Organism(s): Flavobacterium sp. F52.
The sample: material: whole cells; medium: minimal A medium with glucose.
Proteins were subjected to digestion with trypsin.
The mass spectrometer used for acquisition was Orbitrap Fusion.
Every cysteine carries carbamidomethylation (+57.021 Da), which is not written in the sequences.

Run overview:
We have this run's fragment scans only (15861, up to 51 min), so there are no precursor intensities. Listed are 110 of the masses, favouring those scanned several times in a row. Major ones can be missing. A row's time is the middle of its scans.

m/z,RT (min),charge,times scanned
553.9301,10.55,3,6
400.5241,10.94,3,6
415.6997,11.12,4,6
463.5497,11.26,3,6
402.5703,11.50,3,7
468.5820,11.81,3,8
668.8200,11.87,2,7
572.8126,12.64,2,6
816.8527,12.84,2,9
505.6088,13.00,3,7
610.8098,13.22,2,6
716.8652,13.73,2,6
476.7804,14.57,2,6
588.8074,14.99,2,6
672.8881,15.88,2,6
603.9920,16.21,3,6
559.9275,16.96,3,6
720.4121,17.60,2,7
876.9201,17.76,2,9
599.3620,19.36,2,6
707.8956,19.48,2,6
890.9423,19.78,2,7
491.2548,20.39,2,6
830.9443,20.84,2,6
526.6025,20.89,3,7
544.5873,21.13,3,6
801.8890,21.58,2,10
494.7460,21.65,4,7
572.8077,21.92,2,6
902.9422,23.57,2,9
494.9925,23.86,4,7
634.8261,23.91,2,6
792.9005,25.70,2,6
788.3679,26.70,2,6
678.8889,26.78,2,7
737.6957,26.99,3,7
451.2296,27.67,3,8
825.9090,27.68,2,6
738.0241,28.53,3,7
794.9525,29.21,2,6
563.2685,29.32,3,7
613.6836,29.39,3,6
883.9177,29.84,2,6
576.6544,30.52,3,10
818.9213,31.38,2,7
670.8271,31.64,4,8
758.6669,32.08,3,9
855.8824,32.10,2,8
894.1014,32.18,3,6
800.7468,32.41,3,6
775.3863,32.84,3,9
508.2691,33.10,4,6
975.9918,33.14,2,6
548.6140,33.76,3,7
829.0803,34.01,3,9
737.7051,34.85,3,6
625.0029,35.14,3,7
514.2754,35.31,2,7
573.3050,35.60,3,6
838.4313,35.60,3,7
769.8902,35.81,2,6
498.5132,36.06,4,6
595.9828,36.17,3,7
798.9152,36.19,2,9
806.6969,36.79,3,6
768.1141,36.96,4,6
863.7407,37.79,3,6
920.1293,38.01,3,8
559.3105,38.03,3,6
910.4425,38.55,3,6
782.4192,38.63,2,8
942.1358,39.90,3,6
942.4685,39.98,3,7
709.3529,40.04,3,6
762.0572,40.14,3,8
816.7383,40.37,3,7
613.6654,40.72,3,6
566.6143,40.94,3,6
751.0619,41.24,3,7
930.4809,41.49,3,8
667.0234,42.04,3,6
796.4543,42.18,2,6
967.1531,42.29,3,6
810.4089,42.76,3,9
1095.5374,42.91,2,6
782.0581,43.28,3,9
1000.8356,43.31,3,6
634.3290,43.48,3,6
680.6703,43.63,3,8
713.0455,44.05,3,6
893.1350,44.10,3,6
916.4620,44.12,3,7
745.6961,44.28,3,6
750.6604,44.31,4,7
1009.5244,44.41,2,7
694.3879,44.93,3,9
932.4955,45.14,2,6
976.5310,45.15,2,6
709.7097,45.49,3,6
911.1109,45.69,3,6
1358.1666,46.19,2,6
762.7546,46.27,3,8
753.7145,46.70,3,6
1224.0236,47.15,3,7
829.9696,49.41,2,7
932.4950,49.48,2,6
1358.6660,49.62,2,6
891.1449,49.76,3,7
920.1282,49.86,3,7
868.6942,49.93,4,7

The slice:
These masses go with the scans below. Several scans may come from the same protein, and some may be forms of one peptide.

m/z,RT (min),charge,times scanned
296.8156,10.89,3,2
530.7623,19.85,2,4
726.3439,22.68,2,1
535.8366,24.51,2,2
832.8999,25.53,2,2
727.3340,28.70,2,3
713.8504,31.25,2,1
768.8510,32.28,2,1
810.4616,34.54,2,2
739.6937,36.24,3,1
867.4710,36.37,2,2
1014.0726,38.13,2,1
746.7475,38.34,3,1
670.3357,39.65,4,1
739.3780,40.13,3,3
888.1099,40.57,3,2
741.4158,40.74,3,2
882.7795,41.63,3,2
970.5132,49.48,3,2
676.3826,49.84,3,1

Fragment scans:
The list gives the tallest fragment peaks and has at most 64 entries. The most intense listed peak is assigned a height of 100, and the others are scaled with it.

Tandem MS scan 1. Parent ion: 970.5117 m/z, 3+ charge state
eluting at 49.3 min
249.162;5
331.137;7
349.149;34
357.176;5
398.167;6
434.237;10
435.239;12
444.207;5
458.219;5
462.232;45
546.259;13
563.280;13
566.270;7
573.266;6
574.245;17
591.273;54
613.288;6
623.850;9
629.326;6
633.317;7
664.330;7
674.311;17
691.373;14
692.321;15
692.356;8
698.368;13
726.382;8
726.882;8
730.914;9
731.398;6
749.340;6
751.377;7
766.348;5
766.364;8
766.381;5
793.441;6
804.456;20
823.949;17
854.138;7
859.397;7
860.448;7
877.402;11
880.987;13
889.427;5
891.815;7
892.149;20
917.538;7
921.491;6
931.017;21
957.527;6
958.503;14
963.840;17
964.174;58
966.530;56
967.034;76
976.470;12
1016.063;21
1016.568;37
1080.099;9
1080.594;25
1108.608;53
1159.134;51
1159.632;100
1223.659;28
Fragment assignments: no assignments
Assignment: no reliable match
Some peaks fit a peptide that may have been co-isolated: FSNLETGQVATIDATISLELITEASKR/3 at m/z 969.84, with b3 at 349.15; b4 at 462.23; y6 at 691.37; b6 at 692.32; y7 at 804.46; b8 at 877.40; y8 at 917.54; b9 at 976.47

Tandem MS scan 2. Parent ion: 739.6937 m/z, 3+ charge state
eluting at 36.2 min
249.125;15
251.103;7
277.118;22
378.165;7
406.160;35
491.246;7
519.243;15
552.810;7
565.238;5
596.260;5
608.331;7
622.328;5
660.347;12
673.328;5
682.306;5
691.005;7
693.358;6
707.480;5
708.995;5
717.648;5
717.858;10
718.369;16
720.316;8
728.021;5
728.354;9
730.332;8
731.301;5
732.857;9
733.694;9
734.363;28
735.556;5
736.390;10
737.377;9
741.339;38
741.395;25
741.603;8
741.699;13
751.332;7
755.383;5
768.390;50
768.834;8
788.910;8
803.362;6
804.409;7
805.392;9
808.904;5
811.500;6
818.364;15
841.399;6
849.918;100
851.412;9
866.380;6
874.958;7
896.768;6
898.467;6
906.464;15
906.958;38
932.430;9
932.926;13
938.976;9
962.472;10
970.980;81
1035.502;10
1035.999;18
Fragment assignments: y9 2+ at 552.81; y11 2+ at 660.35; y12 2+ at 717.86; y13 2+ at 768.39; y14 2+ at 849.92; y15 2+ at 906.46; y16 2+ at 970.98; y17 2+ at 1035.50; b2 at 277.12; b3 at 406.16; b4 at 519.24; b5 at 682.31; b12 2+ at 734.36; y10-NH3 2+ at 608.33; y13-CH4SO 2+ at 736.39; y14-NH3 2+ at 841.40; y16-CH4SO 2+ at 938.98; y16-NH3 2+ at 962.47; a2 at 249.13; a3 at 378.17; a4 at 491.25; precursor-H2O 3+ at 733.69; y17 2+ isotope at 1036.00
Assignment: FEELYTDSQLKIDM(ox)IAER (99%)

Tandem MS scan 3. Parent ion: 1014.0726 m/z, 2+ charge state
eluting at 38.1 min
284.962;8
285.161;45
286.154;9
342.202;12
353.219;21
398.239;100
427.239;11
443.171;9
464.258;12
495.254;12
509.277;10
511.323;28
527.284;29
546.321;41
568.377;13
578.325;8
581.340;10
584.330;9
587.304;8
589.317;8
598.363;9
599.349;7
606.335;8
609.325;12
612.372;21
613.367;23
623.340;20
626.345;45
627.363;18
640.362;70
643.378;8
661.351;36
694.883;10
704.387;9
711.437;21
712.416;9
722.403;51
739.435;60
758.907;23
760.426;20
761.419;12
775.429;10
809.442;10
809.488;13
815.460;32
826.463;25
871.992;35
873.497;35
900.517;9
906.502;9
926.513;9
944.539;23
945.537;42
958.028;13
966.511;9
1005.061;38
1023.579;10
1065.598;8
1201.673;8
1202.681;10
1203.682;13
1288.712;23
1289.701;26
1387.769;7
Fragment assignments: y5 at 546.32; y6 at 661.35; y7 at 760.43; y8 at 873.50; y9 at 944.54; y12 at 1201.67; y13 at 1288.71; y14 at 1387.77; y15 2+ at 758.91; y16 2+ at 815.46; y17 2+ at 871.99; b3 at 285.16; b4 at 398.24; b5 at 511.32; b6 at 640.36; b7 at 739.44; b8 at 826.46; y9-H2O at 926.51; b6-NH3 at 623.34; b7-NH3 at 722.40; b8-NH3 at 809.44; b10-H2O at 966.51; b11-H2O at 1065.60; a6 at 612.37; a7 at 711.44; precursor-H2O 2+ at 1005.06; internal-IEV at 342.20; y12 isotope at 1202.68; y12 2nd isotope at 1203.68
Assignment: IGNIIEVSGTVAIVDGDKVK (99%)

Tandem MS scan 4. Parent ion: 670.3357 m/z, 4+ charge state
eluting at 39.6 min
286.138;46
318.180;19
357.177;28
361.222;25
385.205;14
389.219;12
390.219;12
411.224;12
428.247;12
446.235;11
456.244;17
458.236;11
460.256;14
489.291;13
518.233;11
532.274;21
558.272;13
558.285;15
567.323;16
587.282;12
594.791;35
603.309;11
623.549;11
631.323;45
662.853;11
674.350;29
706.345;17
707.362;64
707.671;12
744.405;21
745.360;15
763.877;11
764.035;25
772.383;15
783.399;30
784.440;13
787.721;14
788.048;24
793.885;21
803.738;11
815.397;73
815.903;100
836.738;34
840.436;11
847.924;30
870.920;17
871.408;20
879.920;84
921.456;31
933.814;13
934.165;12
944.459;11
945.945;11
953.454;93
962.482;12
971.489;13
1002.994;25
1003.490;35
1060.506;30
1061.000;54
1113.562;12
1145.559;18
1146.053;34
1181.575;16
Fragment assignments: y4 at 518.23; y5 at 631.32; y6 at 744.41; y8 at 962.48; y10 2+ at 594.79; y12 2+ at 707.36; y14 2+ at 815.40; y15 2+ at 879.92; y16 2+ at 953.45; y17 2+ at 1002.99; y18 2+ at 1060.51; y20 2+ at 1145.56; y20 3+ at 764.04; y21 3+ at 787.72; y22 3+ at 836.74; b3 at 318.18; b4 at 389.22; b5 at 446.24; b7 at 674.35; y5-CH4SO at 567.32; y8-H2O at 944.46; y14-CH4SO 2+ at 783.40; y15-CH4SO 2+ at 847.92; y15-H2O 2+ at 870.92; y15-NH3 2+ at 871.41; y16-CH4SO 2+ at 921.46; y20-CH4SO 2+ at 1113.56; b21-NH3 2+ at 1146.05; a4 at 361.22; internal-GLD at 286.14; internal-AGLD at 357.18; internal-GLDV at 385.21; y14 2+ isotope at 815.90; y17 2+ isotope at 1003.49; y18 2+ isotope at 1061.00
Assignment: VAFAGLDVFESEPKPEM(ox)AILM(ox)HSK (99%)
From: D-isomer specific 2-hydroxyacid dehydrogenase (NU08_3913, A0A444VTN4, Flavobacterium anhuiense)

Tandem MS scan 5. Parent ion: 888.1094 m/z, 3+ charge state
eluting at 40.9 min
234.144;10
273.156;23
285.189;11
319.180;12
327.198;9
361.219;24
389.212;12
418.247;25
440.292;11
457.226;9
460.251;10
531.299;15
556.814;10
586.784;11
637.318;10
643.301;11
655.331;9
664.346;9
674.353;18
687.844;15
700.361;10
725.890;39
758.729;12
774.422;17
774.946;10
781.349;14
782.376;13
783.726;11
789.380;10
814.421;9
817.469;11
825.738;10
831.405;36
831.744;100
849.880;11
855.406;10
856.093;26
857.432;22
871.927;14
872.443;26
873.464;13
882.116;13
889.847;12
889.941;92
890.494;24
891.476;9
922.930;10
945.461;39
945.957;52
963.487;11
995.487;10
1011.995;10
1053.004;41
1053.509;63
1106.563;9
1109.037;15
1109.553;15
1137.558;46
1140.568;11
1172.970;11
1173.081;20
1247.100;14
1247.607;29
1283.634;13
Fragment assignments: y2 at 234.14; y10 2+ at 586.78; y15 2+ at 871.93; y16 2+ at 945.46; y19 2+ at 1109.04; y20 2+ at 1137.56; y21 2+ at 1173.08; y22 3+ at 831.41; b4 at 389.21; b7 at 674.35; y11-NH3 at 1283.63; b12-H2O at 1247.61; precursor-H2O 3+ at 882.12; y22 3+ isotope at 831.74; y16 2+ isotope at 945.96
Assignment: VAFAGLDVFESEPKPEMAILM(ox)HSK (50%); or VAFAGLDVFESEPKPEM(ox)AILMHSK (40%)
These differ only in where the modification sits.
From: D-isomer specific 2-hydroxyacid dehydrogenase (NU08_3913, A0A444VTN4, Flavobacterium anhuiense)

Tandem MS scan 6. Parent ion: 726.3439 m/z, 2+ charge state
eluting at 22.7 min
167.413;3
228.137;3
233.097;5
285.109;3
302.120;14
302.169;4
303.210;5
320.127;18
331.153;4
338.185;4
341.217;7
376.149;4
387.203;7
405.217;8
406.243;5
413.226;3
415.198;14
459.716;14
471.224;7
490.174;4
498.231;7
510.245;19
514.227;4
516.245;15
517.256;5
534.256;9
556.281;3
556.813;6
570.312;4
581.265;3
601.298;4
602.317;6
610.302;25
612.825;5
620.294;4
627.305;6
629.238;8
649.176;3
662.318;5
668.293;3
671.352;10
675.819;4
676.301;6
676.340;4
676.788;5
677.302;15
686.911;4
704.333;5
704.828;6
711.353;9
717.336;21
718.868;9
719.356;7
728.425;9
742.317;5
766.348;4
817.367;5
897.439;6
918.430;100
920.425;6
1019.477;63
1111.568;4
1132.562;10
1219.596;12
Fragment assignments: y7 at 918.43; y7 2+ at 459.72; y8 at 1019.48; y8 2+ at 510.25; y9 at 1132.56; b3 at 320.13; b5 at 534.26; b3-H2O at 302.12; b4-H2O at 415.20; b5-H2O at 516.25; precursor-H2O 2+ at 717.34; internal-STL at 302.17
Assignment: MSTLTDQHYIDK (30%); or MTSLTDQHYIDK (15%)
Two adjacent residues could be the other way round.
From: RNA polymerase sigma factor (SAMN02927916_0776, A0ABY0LB26, Flavobacterium anhuiense), if the peptide is right

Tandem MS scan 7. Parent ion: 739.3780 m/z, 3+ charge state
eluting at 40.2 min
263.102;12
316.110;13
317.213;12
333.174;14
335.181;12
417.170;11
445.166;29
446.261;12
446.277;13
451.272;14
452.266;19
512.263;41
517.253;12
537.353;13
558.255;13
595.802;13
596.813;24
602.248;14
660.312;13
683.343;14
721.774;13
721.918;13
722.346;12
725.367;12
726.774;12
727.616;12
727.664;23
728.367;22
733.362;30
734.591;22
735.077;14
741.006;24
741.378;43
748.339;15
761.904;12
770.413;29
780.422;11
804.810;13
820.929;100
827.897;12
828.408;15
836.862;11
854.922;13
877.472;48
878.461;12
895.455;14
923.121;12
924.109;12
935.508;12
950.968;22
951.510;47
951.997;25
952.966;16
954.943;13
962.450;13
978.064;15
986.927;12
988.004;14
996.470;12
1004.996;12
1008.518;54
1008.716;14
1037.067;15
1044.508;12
Fragment assignments: y3 at 333.17; y4 at 446.26; y11 2+ at 595.80; y14 2+ at 770.41; y15 2+ at 820.93; y16 2+ at 877.47; y18 2+ at 1008.52; b3 at 316.11; b4-H2O at 445.17; b5-H2O at 558.26
Assignment: EADFITLHVPAQDGYIIGEK (90%)
From: D-isomer specific 2-hydroxyacid dehydrogenase (NU08_3913, A0A444VTN4, Flavobacterium anhuiense)

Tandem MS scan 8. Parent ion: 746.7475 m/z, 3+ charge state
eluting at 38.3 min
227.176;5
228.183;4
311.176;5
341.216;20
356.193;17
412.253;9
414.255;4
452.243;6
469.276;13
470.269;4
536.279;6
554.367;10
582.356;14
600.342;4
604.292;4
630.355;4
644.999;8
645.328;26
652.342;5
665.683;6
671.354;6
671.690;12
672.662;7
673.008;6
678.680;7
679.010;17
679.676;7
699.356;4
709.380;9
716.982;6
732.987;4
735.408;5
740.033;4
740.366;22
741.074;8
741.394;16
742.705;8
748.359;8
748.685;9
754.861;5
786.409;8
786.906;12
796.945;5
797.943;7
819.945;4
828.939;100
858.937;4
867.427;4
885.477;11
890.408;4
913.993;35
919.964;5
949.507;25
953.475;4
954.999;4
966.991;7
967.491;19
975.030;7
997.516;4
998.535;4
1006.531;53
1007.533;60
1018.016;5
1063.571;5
Fragment assignments: y6 at 735.41; y15 2+ at 828.94; y16 2+ at 885.48; y17 2+ at 913.99; y18 2+ at 949.51; y19 2+ at 1006.53; y19 3+ at 671.35; b2 at 227.18; b3 at 341.22; b4 at 412.25; b5 at 469.28; b6 at 582.36; y15-CH4SO 2+ at 796.95; y15-H2O 2+ at 819.95; y19-H2O 2+ at 997.52; b5-NH3 at 452.24; a6 at 554.37; precursor-NH3 3+ at 741.07; internal-LNAG at 356.19; y19 3+ isotope at 671.69
Assignment: ILNAGIPVM(ox)GHLGLTPQSIYK (90%)
From: 3-methyl-2-oxobutanoate hydroxymethyltransferase (panB, A0A1G5HJG8, Flavobacterium anhuiense)

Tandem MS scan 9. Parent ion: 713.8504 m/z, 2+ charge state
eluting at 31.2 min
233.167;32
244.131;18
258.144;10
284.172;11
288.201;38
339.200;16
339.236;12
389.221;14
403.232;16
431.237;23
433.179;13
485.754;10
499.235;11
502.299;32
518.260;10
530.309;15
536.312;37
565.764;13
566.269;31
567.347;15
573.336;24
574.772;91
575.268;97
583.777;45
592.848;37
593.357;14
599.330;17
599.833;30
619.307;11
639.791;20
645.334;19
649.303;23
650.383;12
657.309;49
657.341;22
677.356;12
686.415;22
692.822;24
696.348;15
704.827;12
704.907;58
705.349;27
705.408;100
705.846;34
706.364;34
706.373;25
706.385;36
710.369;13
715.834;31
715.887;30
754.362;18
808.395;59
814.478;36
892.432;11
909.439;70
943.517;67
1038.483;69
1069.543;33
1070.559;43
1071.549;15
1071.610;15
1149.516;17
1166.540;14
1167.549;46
Fragment assignments: y2 at 284.17; y3 at 431.24; y4 at 530.31; y5 at 645.33; y6 at 808.40; y7 at 909.44; y8 at 1038.48; y9 at 1166.54; y9 2+ at 583.78; y10 2+ at 657.31; b3 at 389.22; b4 at 518.26; b5 at 619.31; y7-NH3 at 892.43; y9-NH3 at 1149.52; y9-H2O 2+ at 574.77; y9-NH3 2+ at 575.27; a2 at 233.17; precursor-NH3 2+ at 705.35; precursor-NH3 2+ isotope at 705.85
Assignment: LFQETYDVFHK (99%)
From: Adenosine 5'-phosphosulfate reductase (cysH, A0A444W3I4, Flavobacterium anhuiense)

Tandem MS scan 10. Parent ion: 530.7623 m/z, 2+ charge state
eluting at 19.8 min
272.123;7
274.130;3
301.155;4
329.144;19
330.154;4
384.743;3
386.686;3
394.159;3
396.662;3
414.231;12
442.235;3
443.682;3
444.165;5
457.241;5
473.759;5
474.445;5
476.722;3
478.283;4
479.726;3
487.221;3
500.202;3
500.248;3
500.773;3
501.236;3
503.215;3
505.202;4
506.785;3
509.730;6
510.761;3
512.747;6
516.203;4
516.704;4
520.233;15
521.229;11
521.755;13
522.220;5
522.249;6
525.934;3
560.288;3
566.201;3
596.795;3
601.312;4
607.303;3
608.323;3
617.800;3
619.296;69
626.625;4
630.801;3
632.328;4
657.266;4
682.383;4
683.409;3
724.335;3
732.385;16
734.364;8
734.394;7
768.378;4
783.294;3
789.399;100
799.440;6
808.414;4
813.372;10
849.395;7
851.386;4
Fragment assignments: y4 at 520.23; y5 at 619.30; y6 at 732.39; y7 at 789.40; b3 at 272.12; b4 at 329.14; b5 at 442.24; y7-NH3 2+ at 386.69; a5 at 414.23; precursor-H2O 2+ at 521.76; precursor-NH3 2+ at 522.25
Assignment: DGVGIVNCAR (90%)
From: D-isomer specific 2-hydroxyacid dehydrogenase (NU08_3913, A0A444VTN4, Flavobacterium anhuiense)

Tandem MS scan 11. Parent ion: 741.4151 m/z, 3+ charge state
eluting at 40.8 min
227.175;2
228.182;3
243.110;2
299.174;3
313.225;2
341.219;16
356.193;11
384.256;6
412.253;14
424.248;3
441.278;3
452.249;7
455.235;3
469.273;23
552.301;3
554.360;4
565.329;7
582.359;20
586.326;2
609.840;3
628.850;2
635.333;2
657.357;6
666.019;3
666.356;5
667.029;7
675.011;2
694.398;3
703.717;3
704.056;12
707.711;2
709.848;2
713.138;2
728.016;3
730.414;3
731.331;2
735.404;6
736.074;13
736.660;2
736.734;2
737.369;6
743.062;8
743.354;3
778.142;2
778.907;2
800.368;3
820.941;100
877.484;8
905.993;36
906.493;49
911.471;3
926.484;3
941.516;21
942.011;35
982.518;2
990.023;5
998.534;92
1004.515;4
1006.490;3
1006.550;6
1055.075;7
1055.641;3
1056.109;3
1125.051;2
Relative to scan 8, the neutral mass is about 16.00 Da lighter. Shared peaks include scan 8's b2, b3, b4, b5, b6 and y6. Moved by the same mass, divided by the ion's charge: that scan's y15 2+ to 820.94, y16 2+ to 877.48, y17 2+ to 905.99, y18 2+ to 941.52, y19 2+ to 998.53.
Fragment assignments: y6 at 735.40; y9 at 1006.55; y11 2+ at 628.85; y12 2+ at 657.36; y15 2+ at 820.94; y16 2+ at 877.48; y17 2+ at 905.99; y18 2+ at 941.52; y19 2+ at 998.53; y20 2+ at 1055.08; y20 3+ at 703.72; b2 at 227.18; b3 at 341.22; b4 at 412.25; b5 at 469.27; b6 at 582.36; b11 2+ at 552.30; y19-NH3 2+ at 990.02; b5-NH3 at 452.25; b6-NH3 at 565.33; a3 at 313.23; a4 at 384.26; a5 at 441.28; a6 at 554.36; internal-NAG at 243.11; internal-LNAG at 356.19; internal-PVMGHL at 635.33; y17 2+ isotope at 906.49; y18 2+ isotope at 942.01
Assignment: ILNAGIPVMGHLGLTPQSIYK (99%)
From: 3-methyl-2-oxobutanoate hydroxymethyltransferase (panB, A0A1G5HJG8, Flavobacterium anhuiense)

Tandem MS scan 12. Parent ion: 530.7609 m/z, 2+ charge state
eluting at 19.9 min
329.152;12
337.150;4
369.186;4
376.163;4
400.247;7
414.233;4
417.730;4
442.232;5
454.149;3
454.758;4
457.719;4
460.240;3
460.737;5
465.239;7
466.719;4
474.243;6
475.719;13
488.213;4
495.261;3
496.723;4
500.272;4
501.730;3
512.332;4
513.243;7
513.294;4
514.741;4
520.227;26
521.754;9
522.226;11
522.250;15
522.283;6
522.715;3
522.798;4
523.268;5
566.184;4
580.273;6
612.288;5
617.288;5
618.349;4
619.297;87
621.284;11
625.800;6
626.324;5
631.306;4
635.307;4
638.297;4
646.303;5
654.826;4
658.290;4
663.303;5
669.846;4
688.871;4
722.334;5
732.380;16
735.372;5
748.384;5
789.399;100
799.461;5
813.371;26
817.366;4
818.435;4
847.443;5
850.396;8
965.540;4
The same precursor as scan 10 and at about the same time. The peaks in common include scan 10's b4, b5, y4, y5, y6 and y7.
Fragment assignments: y4 at 520.23; y5 at 619.30; y6 at 732.38; y7 at 789.40; b4 at 329.15; b5 at 442.23; a5 at 414.23; precursor-H2O 2+ at 521.75; precursor-NH3 2+ at 522.25
Assignment: DGVGIVNCAR (90%)
From: D-isomer specific 2-hydroxyacid dehydrogenase (NU08_3913, A0A444VTN4, Flavobacterium anhuiense)

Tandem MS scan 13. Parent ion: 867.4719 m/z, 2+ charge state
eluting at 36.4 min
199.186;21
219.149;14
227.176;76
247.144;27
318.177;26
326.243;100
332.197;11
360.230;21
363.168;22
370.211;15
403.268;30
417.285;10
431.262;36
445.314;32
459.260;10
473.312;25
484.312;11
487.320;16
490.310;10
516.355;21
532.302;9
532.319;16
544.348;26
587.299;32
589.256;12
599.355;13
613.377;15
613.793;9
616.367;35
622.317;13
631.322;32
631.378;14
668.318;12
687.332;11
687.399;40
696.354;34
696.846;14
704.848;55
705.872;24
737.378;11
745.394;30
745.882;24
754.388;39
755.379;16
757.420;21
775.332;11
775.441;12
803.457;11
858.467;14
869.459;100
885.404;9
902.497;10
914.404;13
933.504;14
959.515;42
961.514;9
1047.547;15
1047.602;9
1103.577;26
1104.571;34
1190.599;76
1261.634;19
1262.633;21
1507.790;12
Fragment assignments: y4 at 487.32; y5 at 616.37; y6 at 687.40; y8 at 902.50; y9 at 959.52; y11 at 1103.58; y12 at 1190.60; y13 at 1261.63; y13 2+ at 631.32; y14 2+ at 704.85; y15 at 1507.79; y15 2+ at 754.39; b2 at 227.18; b3 at 326.24; b4 at 473.31; b5 at 544.35; b6 at 631.38; b8 at 775.44; b10 at 933.50; b11 at 1047.55; y13-H2O 2+ at 622.32; y15-H2O 2+ at 745.39; y15-NH3 2+ at 745.88; b6-H2O at 613.38; b8-H2O at 757.42; a4 at 445.31; a5 at 516.36; precursor-H2O 2+ at 858.47; internal-VF-CO at 219.15; internal-VF at 247.14; internal-IVF at 360.23; internal-FASG at 363.17; internal-IVFA at 431.26; y13 isotope at 1262.63
Assignment: IIVFASGSGTNAENIIK (99%)
From: Phosphoribosylglycinamide formyltransferase (purN, A0A444W2G6, Flavobacterium anhuiense)

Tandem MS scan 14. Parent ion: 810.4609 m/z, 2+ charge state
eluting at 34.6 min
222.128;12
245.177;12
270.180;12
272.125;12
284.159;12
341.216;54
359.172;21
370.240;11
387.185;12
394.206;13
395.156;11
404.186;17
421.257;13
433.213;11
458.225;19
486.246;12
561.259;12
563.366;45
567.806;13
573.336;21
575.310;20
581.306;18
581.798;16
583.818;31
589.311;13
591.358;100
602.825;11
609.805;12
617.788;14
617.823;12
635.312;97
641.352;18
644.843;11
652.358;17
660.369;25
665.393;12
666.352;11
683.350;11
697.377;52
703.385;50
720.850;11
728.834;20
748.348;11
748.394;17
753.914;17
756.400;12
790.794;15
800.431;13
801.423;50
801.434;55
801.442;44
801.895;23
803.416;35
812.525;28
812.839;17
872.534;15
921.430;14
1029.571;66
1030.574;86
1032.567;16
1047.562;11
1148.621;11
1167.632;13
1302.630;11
Fragment assignments: y6 at 635.31; y7 at 748.39; y10 at 1029.57; y11 2+ at 583.82; y13 2+ at 697.38; y14 2+ at 753.91; b3 at 341.22; b5 at 591.36; b8 at 872.53; y11-NH3 2+ at 575.31; b5-H2O at 573.34; a5 at 563.37; precursor-H2O 2+ at 801.44
Assignment: IINIHPALLPNYGGK (99%)
From: Phosphoribosylglycinamide formyltransferase (purN, A0A444W2G6, Flavobacterium anhuiense)

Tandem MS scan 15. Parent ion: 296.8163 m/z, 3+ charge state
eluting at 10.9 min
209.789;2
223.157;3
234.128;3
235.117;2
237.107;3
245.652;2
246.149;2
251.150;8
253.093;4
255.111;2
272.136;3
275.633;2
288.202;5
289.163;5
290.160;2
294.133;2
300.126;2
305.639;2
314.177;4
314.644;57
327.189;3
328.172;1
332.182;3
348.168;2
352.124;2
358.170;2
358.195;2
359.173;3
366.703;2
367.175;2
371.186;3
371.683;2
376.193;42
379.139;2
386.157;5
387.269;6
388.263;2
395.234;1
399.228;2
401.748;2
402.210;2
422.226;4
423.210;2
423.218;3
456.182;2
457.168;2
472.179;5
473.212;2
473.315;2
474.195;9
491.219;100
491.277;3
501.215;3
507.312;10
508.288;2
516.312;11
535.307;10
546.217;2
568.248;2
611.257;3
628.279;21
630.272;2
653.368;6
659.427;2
Fragment assignments: y2 at 289.16; y3 at 376.19; y4 at 491.22; y5 at 628.28; y5 2+ at 314.64; y6 2+ at 371.19; y2-NH3 at 272.14; y4-H2O at 473.21; y4-NH3 at 474.20; y4-H2O 2+ at 237.11; y5-NH3 at 611.26; y5-H2O 2+ at 305.64; internal-LH-CO at 223.16; internal-LH at 251.15; internal-HD at 253.09
Assignment: FLHDSNR (99%)
From: D-isomer specific 2-hydroxyacid dehydrogenase (NU08_3913, A0A444VTN4, Flavobacterium anhuiense)
Probable co-eluting peptide: RHQLHEVIR/4 at m/z 297.67, with y2 at 288.20; y3 at 387.27; b3 at 422.23; y4 at 516.31; b4 at 535.31; y5 at 653.37

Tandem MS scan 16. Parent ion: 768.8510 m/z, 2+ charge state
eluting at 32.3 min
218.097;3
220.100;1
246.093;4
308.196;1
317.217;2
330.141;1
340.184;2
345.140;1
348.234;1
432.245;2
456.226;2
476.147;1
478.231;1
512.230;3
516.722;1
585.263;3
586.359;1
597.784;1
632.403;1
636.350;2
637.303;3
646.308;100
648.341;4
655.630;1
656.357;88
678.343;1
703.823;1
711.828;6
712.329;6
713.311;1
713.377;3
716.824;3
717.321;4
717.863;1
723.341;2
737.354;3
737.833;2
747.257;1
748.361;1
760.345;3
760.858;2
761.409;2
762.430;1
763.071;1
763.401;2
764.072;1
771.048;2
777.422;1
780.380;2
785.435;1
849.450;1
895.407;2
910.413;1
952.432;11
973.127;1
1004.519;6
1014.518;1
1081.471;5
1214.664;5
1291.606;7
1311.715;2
Fragment assignments: y3 at 317.22; y4 at 432.25; y7 at 780.38; y8 at 895.41; y9 at 952.43; y10 at 1081.47; y11 2+ at 597.78; y12 at 1291.61; y12 2+ at 646.31; y13 2+ at 711.83; b2 at 246.09; b4 at 456.23; b5 at 585.26; y12-H2O 2+ at 637.30; a2 at 218.10; precursor-NH3 2+ at 760.35; internal-PLE at 340.18; internal-PLEGD at 512.23; y13 2+ isotope at 712.33
Assignment: NMPLEGDSNFDGLK (99%)
From: D-isomer specific 2-hydroxyacid dehydrogenase (NU08_3913, A0A444VTN4, Flavobacterium anhuiense)

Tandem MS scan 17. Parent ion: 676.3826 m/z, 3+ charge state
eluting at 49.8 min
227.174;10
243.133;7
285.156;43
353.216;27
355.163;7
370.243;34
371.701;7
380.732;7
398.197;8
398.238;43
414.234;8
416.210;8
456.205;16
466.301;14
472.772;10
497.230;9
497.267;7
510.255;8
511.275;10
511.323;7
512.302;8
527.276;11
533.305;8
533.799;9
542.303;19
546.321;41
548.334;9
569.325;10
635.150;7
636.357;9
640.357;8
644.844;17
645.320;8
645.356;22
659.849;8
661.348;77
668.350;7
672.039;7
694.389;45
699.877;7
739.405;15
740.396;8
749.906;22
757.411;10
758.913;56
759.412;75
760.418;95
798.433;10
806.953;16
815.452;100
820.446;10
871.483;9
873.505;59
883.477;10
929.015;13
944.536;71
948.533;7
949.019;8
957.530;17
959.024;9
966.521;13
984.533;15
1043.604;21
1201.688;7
Same neutral mass as scan 3, in a different charge state, but 12 min later. Shared peaks include scan 3's y5, y6, y7, y8, y9, y12, y15 2+ and y16 2+.
Fragment assignments: y5 at 546.32; y6 at 661.35; y7 at 760.42; y8 at 873.51; y9 at 944.54; y9 2+ at 472.77; y10 at 1043.60; y12 at 1201.69; y14 2+ at 694.39; y15 2+ at 758.91; y16 2+ at 815.45; y18 2+ at 929.02; y19 2+ at 957.53; b3 at 285.16; b4 at 398.24; b5 at 511.32; b6 at 640.36; b9 at 883.48; b10 at 984.53; y7-H2O 2+ at 371.70; y15-H2O 2+ at 749.91; y19-H2O 2+ at 948.53; y19-NH3 2+ at 949.02; b10-H2O at 966.52; a4 at 370.24; internal-II at 227.17; internal-IE at 243.13; y15 2+ isotope at 759.41
Assignment: IGNIIEVSGTVAIVDGDKVK (99%)

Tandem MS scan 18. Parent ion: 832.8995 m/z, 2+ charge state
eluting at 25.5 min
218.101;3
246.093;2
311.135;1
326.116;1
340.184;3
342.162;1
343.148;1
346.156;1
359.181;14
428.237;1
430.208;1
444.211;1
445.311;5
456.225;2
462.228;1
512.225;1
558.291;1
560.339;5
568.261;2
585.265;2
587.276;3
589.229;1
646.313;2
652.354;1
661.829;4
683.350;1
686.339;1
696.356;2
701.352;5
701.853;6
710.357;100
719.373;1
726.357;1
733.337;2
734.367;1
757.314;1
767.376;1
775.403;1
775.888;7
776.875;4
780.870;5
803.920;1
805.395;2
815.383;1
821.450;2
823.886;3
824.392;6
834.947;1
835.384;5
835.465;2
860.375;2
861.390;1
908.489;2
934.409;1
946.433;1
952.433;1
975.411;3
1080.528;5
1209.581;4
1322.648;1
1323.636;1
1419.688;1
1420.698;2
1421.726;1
Compared with scan 16, this peptide measures about 128.10 Da heavier. Recurring here: that scan's b2, b4 and b5. Shifted by that mass: scan 16's y3 to 445.31 (y4 here), y4 to 560.34 (y5 here), y7 to 908.49 (y8 here), y9 to 1080.53 (y10 here), y10 to 1209.58 (y11 here).
Fragment assignments: y4 at 445.31; y5 at 560.34; y7 at 821.45; y8 at 908.49; y10 at 1080.53; y11 at 1209.58; y12 at 1322.65; y12 2+ at 661.83; y13 at 1419.69; y13 2+ at 710.36; y14 2+ at 775.89; b2 at 246.09; b3 at 343.15; b4 at 456.23; b5 at 585.27; b7 at 757.31; y13-H2O 2+ at 701.35; y13-NH3 2+ at 701.85; y14-NH3 2+ at 767.38; b3-NH3 at 326.12; precursor-H2O 2+ at 823.89; precursor-NH3 2+ at 824.39; internal-PLE at 340.18; y13 isotope at 1420.70
Assignment: NMPLEGDSNFDGLKK (99%)
From: D-isomer specific 2-hydroxyacid dehydrogenase (NU08_3913, A0A444VTN4, Flavobacterium anhuiense)

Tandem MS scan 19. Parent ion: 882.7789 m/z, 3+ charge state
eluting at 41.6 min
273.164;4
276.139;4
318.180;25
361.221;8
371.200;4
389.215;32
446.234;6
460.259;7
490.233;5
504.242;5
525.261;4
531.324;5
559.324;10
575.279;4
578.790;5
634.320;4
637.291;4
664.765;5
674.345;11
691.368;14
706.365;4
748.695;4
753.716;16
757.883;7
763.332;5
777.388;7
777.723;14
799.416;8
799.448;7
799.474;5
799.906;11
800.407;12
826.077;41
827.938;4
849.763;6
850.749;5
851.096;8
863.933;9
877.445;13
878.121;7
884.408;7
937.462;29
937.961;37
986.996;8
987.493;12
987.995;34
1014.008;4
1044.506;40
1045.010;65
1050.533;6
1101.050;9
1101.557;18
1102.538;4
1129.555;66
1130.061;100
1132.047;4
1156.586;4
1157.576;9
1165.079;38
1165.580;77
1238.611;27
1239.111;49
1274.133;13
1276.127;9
Relative to scan 4, this peptide measures about 32.00 Da lighter. Recurring here: that scan's b3, b4, b5 and b7. Moved by the same mass, divided by the ion's charge: that scan's y10 2+ to 578.79, y12 2+ to 691.37, y14 2+ to 799.42, y15 2+ to 863.93, y16 2+ to 937.46.
Fragment assignments: y3 at 371.20; y7 at 799.45; y10 at 1156.59; y10 2+ at 578.79; y12 2+ at 691.37; y14 2+ at 799.42; y15 2+ at 863.93; y16 2+ at 937.46; y17 2+ at 987.00; y18 2+ at 1044.51; y19 2+ at 1101.05; y20 2+ at 1129.56; y21 2+ at 1165.08; y22 2+ at 1238.61; y22 3+ at 826.08; y23 2+ at 1274.13; b3 at 318.18; b4 at 389.22; b5 at 446.23; b6 at 559.32; b7 at 674.35; y11-NH3 2+ at 634.32; b21-NH3 2+ at 1130.06; a4 at 361.22; a6 at 531.32; y16 2+ isotope at 937.96; y17 2+ isotope at 987.49; y18 2+ isotope at 1045.01; y19 2+ isotope at 1101.56; y21 2+ isotope at 1165.58; y22 2+ isotope at 1239.11
Assignment: VAFAGLDVFESEPKPEMAILMHSK (99%)
From: D-isomer specific 2-hydroxyacid dehydrogenase (NU08_3913, A0A444VTN4, Flavobacterium anhuiense)

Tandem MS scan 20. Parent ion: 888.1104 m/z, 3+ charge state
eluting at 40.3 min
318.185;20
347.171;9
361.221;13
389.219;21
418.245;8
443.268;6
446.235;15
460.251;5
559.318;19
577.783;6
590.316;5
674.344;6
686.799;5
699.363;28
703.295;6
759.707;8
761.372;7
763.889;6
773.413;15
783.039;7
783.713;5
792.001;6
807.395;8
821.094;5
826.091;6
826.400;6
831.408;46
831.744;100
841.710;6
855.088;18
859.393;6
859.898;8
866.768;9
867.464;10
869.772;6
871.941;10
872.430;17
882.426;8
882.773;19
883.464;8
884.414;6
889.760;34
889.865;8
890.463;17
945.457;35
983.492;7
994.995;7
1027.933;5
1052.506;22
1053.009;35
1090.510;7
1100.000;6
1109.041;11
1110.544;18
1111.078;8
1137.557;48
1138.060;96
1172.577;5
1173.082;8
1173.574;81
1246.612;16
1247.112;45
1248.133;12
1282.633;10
Compared with scan 4, the neutral mass is about 16.00 Da lighter. Recurring here: that scan's b3, b4, b5 and b7. Moved by the same mass, divided by the ion's charge: that scan's y12 2+ to 699.36, y14 2+ to 807.40, y16 2+ to 945.46, y17 2+ to 995.00, y18 2+ to 1052.51.
Fragment assignments: y10 at 1172.58; y12 2+ at 699.36; y13 2+ at 763.89; y14 2+ at 807.40; y15 2+ at 871.94; y16 2+ at 945.46; y17 2+ at 995.00; y18 2+ at 1052.51; y19 2+ at 1109.04; y20 2+ at 1137.56; y21 2+ at 1173.08; y22 2+ at 1246.61; y22 3+ at 831.41; y23 3+ at 855.09; b3 at 318.19; b4 at 389.22; b5 at 446.24; b6 at 559.32; b7 at 674.34; b8 at 773.41; y10-H2O 2+ at 577.78; b21-NH3 2+ at 1138.06; a4 at 361.22; a5 at 418.25; precursor-NH3 3+ at 882.43; internal-AFAG at 347.17; y22 3+ isotope at 831.74; y18 2+ isotope at 1053.01; y22 2+ isotope at 1247.11
Assignment: VAFAGLDVFESEPKPEM(ox)AILMHSK (60%); or VAFAGLDVFESEPKPEMAILM(ox)HSK (40%)
These differ only in where the modification sits.
From: D-isomer specific 2-hydroxyacid dehydrogenase (NU08_3913, A0A444VTN4, Flavobacterium anhuiense)

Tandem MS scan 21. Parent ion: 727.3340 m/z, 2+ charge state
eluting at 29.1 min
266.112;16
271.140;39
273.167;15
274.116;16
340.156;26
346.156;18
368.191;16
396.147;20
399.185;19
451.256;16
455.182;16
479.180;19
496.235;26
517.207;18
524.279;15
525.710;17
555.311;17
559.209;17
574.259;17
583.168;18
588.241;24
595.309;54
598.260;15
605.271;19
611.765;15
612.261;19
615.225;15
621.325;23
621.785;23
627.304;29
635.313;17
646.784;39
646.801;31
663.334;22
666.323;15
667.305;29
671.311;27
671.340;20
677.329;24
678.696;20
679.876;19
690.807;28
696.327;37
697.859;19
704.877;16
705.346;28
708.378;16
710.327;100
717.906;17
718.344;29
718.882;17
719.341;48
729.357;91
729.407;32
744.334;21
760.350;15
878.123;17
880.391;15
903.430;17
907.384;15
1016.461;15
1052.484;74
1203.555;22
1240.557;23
Fragment assignments: y4 at 496.24; y5 at 595.31; y6 at 710.33; y9 at 1052.48; y11 at 1240.56; b4 at 271.14; b6 at 517.21; b8 at 744.33; y11-H2O 2+ at 611.77; y11-NH3 2+ at 612.26
Assignment: GGVGMDNIDVDYAK (99%)
From: D-isomer specific 2-hydroxyacid dehydrogenase (NU08_3913, A0A444VTN4, Flavobacterium anhuiense)

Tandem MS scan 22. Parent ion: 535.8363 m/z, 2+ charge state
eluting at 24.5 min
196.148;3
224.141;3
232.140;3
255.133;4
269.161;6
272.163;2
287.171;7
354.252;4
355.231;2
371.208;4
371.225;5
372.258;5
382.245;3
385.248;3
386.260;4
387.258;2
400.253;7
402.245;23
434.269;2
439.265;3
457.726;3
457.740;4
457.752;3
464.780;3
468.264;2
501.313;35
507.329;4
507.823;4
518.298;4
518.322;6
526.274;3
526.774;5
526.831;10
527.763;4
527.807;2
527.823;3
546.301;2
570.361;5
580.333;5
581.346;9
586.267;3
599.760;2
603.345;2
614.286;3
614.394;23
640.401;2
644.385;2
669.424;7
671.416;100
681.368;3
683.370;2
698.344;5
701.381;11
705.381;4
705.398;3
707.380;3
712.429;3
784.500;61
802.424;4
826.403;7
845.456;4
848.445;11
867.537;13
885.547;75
Fragment assignments: y2 at 232.14; y4 at 402.25; y5 at 501.31; y6 at 614.39; y7 at 671.42; y8 at 784.50; y9 at 885.55; y10 2+ at 507.33; b3 at 287.17; b4 at 400.25; b6 at 570.36; b7 at 669.42; y9-H2O at 867.54; y9-H2O 2+ at 434.27; b3-H2O at 269.16; b4-H2O at 382.25; b5-H2O at 439.27; a4 at 372.26; precursor-H2O 2+ at 526.83
Assignment: GKTLGIVGIGR (99%)
From: D-isomer specific 2-hydroxyacid dehydrogenase (NU08_3913, A0A444VTN4, Flavobacterium anhuiense)

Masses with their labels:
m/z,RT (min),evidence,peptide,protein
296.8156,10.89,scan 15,FLHDSNR,D-isomer specific 2-hydroxyacid dehydrogenase (A0A444VTN4)
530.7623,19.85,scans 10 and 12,DGVGIVNCAR,D-isomer specific 2-hydroxyacid dehydrogenase (A0A444VTN4)
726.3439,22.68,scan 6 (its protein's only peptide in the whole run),MSTLTDQHYIDK (only a guess),"RNA polymerase sigma factor (A0ABY0LB26), if the peptide is right (rests on one peptide)"
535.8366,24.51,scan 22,GKTLGIVGIGR,D-isomer specific 2-hydroxyacid dehydrogenase (A0A444VTN4)
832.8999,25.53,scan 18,NMPLEGDSNFDGLKK,D-isomer specific 2-hydroxyacid dehydrogenase (A0A444VTN4)
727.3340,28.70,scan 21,GGVGMDNIDVDYAK,D-isomer specific 2-hydroxyacid dehydrogenase (A0A444VTN4)
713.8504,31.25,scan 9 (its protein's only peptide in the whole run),LFQETYDVFHK,cysH (rests on one peptide)
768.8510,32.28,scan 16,NMPLEGDSNFDGLK,D-isomer specific 2-hydroxyacid dehydrogenase (A0A444VTN4)
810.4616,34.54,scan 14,IINIHPALLPNYGGK,purN
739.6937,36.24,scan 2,FEELYTDSQLKIDM(ox)IAER,-
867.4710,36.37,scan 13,IIVFASGSGTNAENIIK,purN
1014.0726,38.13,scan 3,IGNIIEVSGTVAIVDGDKVK,-
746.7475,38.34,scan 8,ILNAGIPVM(ox)GHLGLTPQSIYK,panB
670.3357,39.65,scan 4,VAFAGLDVFESEPKPEM(ox)AILM(ox)HSK,D-isomer specific 2-hydroxyacid dehydrogenase (A0A444VTN4)
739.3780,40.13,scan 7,EADFITLHVPAQDGYIIGEK,D-isomer specific 2-hydroxyacid dehydrogenase (A0A444VTN4)
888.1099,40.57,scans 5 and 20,VAFAGLDVFESEPKPEM(ox)AILMHSK (site uncertain),D-isomer specific 2-hydroxyacid dehydrogenase (A0A444VTN4)
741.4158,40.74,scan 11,ILNAGIPVMGHLGLTPQSIYK,panB
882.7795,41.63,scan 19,VAFAGLDVFESEPKPEMAILMHSK,D-isomer specific 2-hydroxyacid dehydrogenase (A0A444VTN4)
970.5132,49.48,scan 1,no label,-
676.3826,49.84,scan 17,IGNIIEVSGTVAIVDGDKVK,-

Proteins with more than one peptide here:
- Scans 4, 5, 7, 10, 12, 15, 16, 18, 19, 20, 21 and 22: 8 peptides of D-isomer specific 2-hydroxyacid dehydrogenase (NU08_3913, A0A444VTN4, Flavobacterium anhuiense). These scans cover residues 71-84, 115-136, 146-156, 209-228, 235-244 and 262-285 of its 316 residues.
- Scans 13 and 14: 2 peptides of Phosphoribosylglycinamide formyltransferase (purN, A0A444W2G6, Flavobacterium anhuiense). These scans cover residues 4-20 and 99-113 of its 187 residues.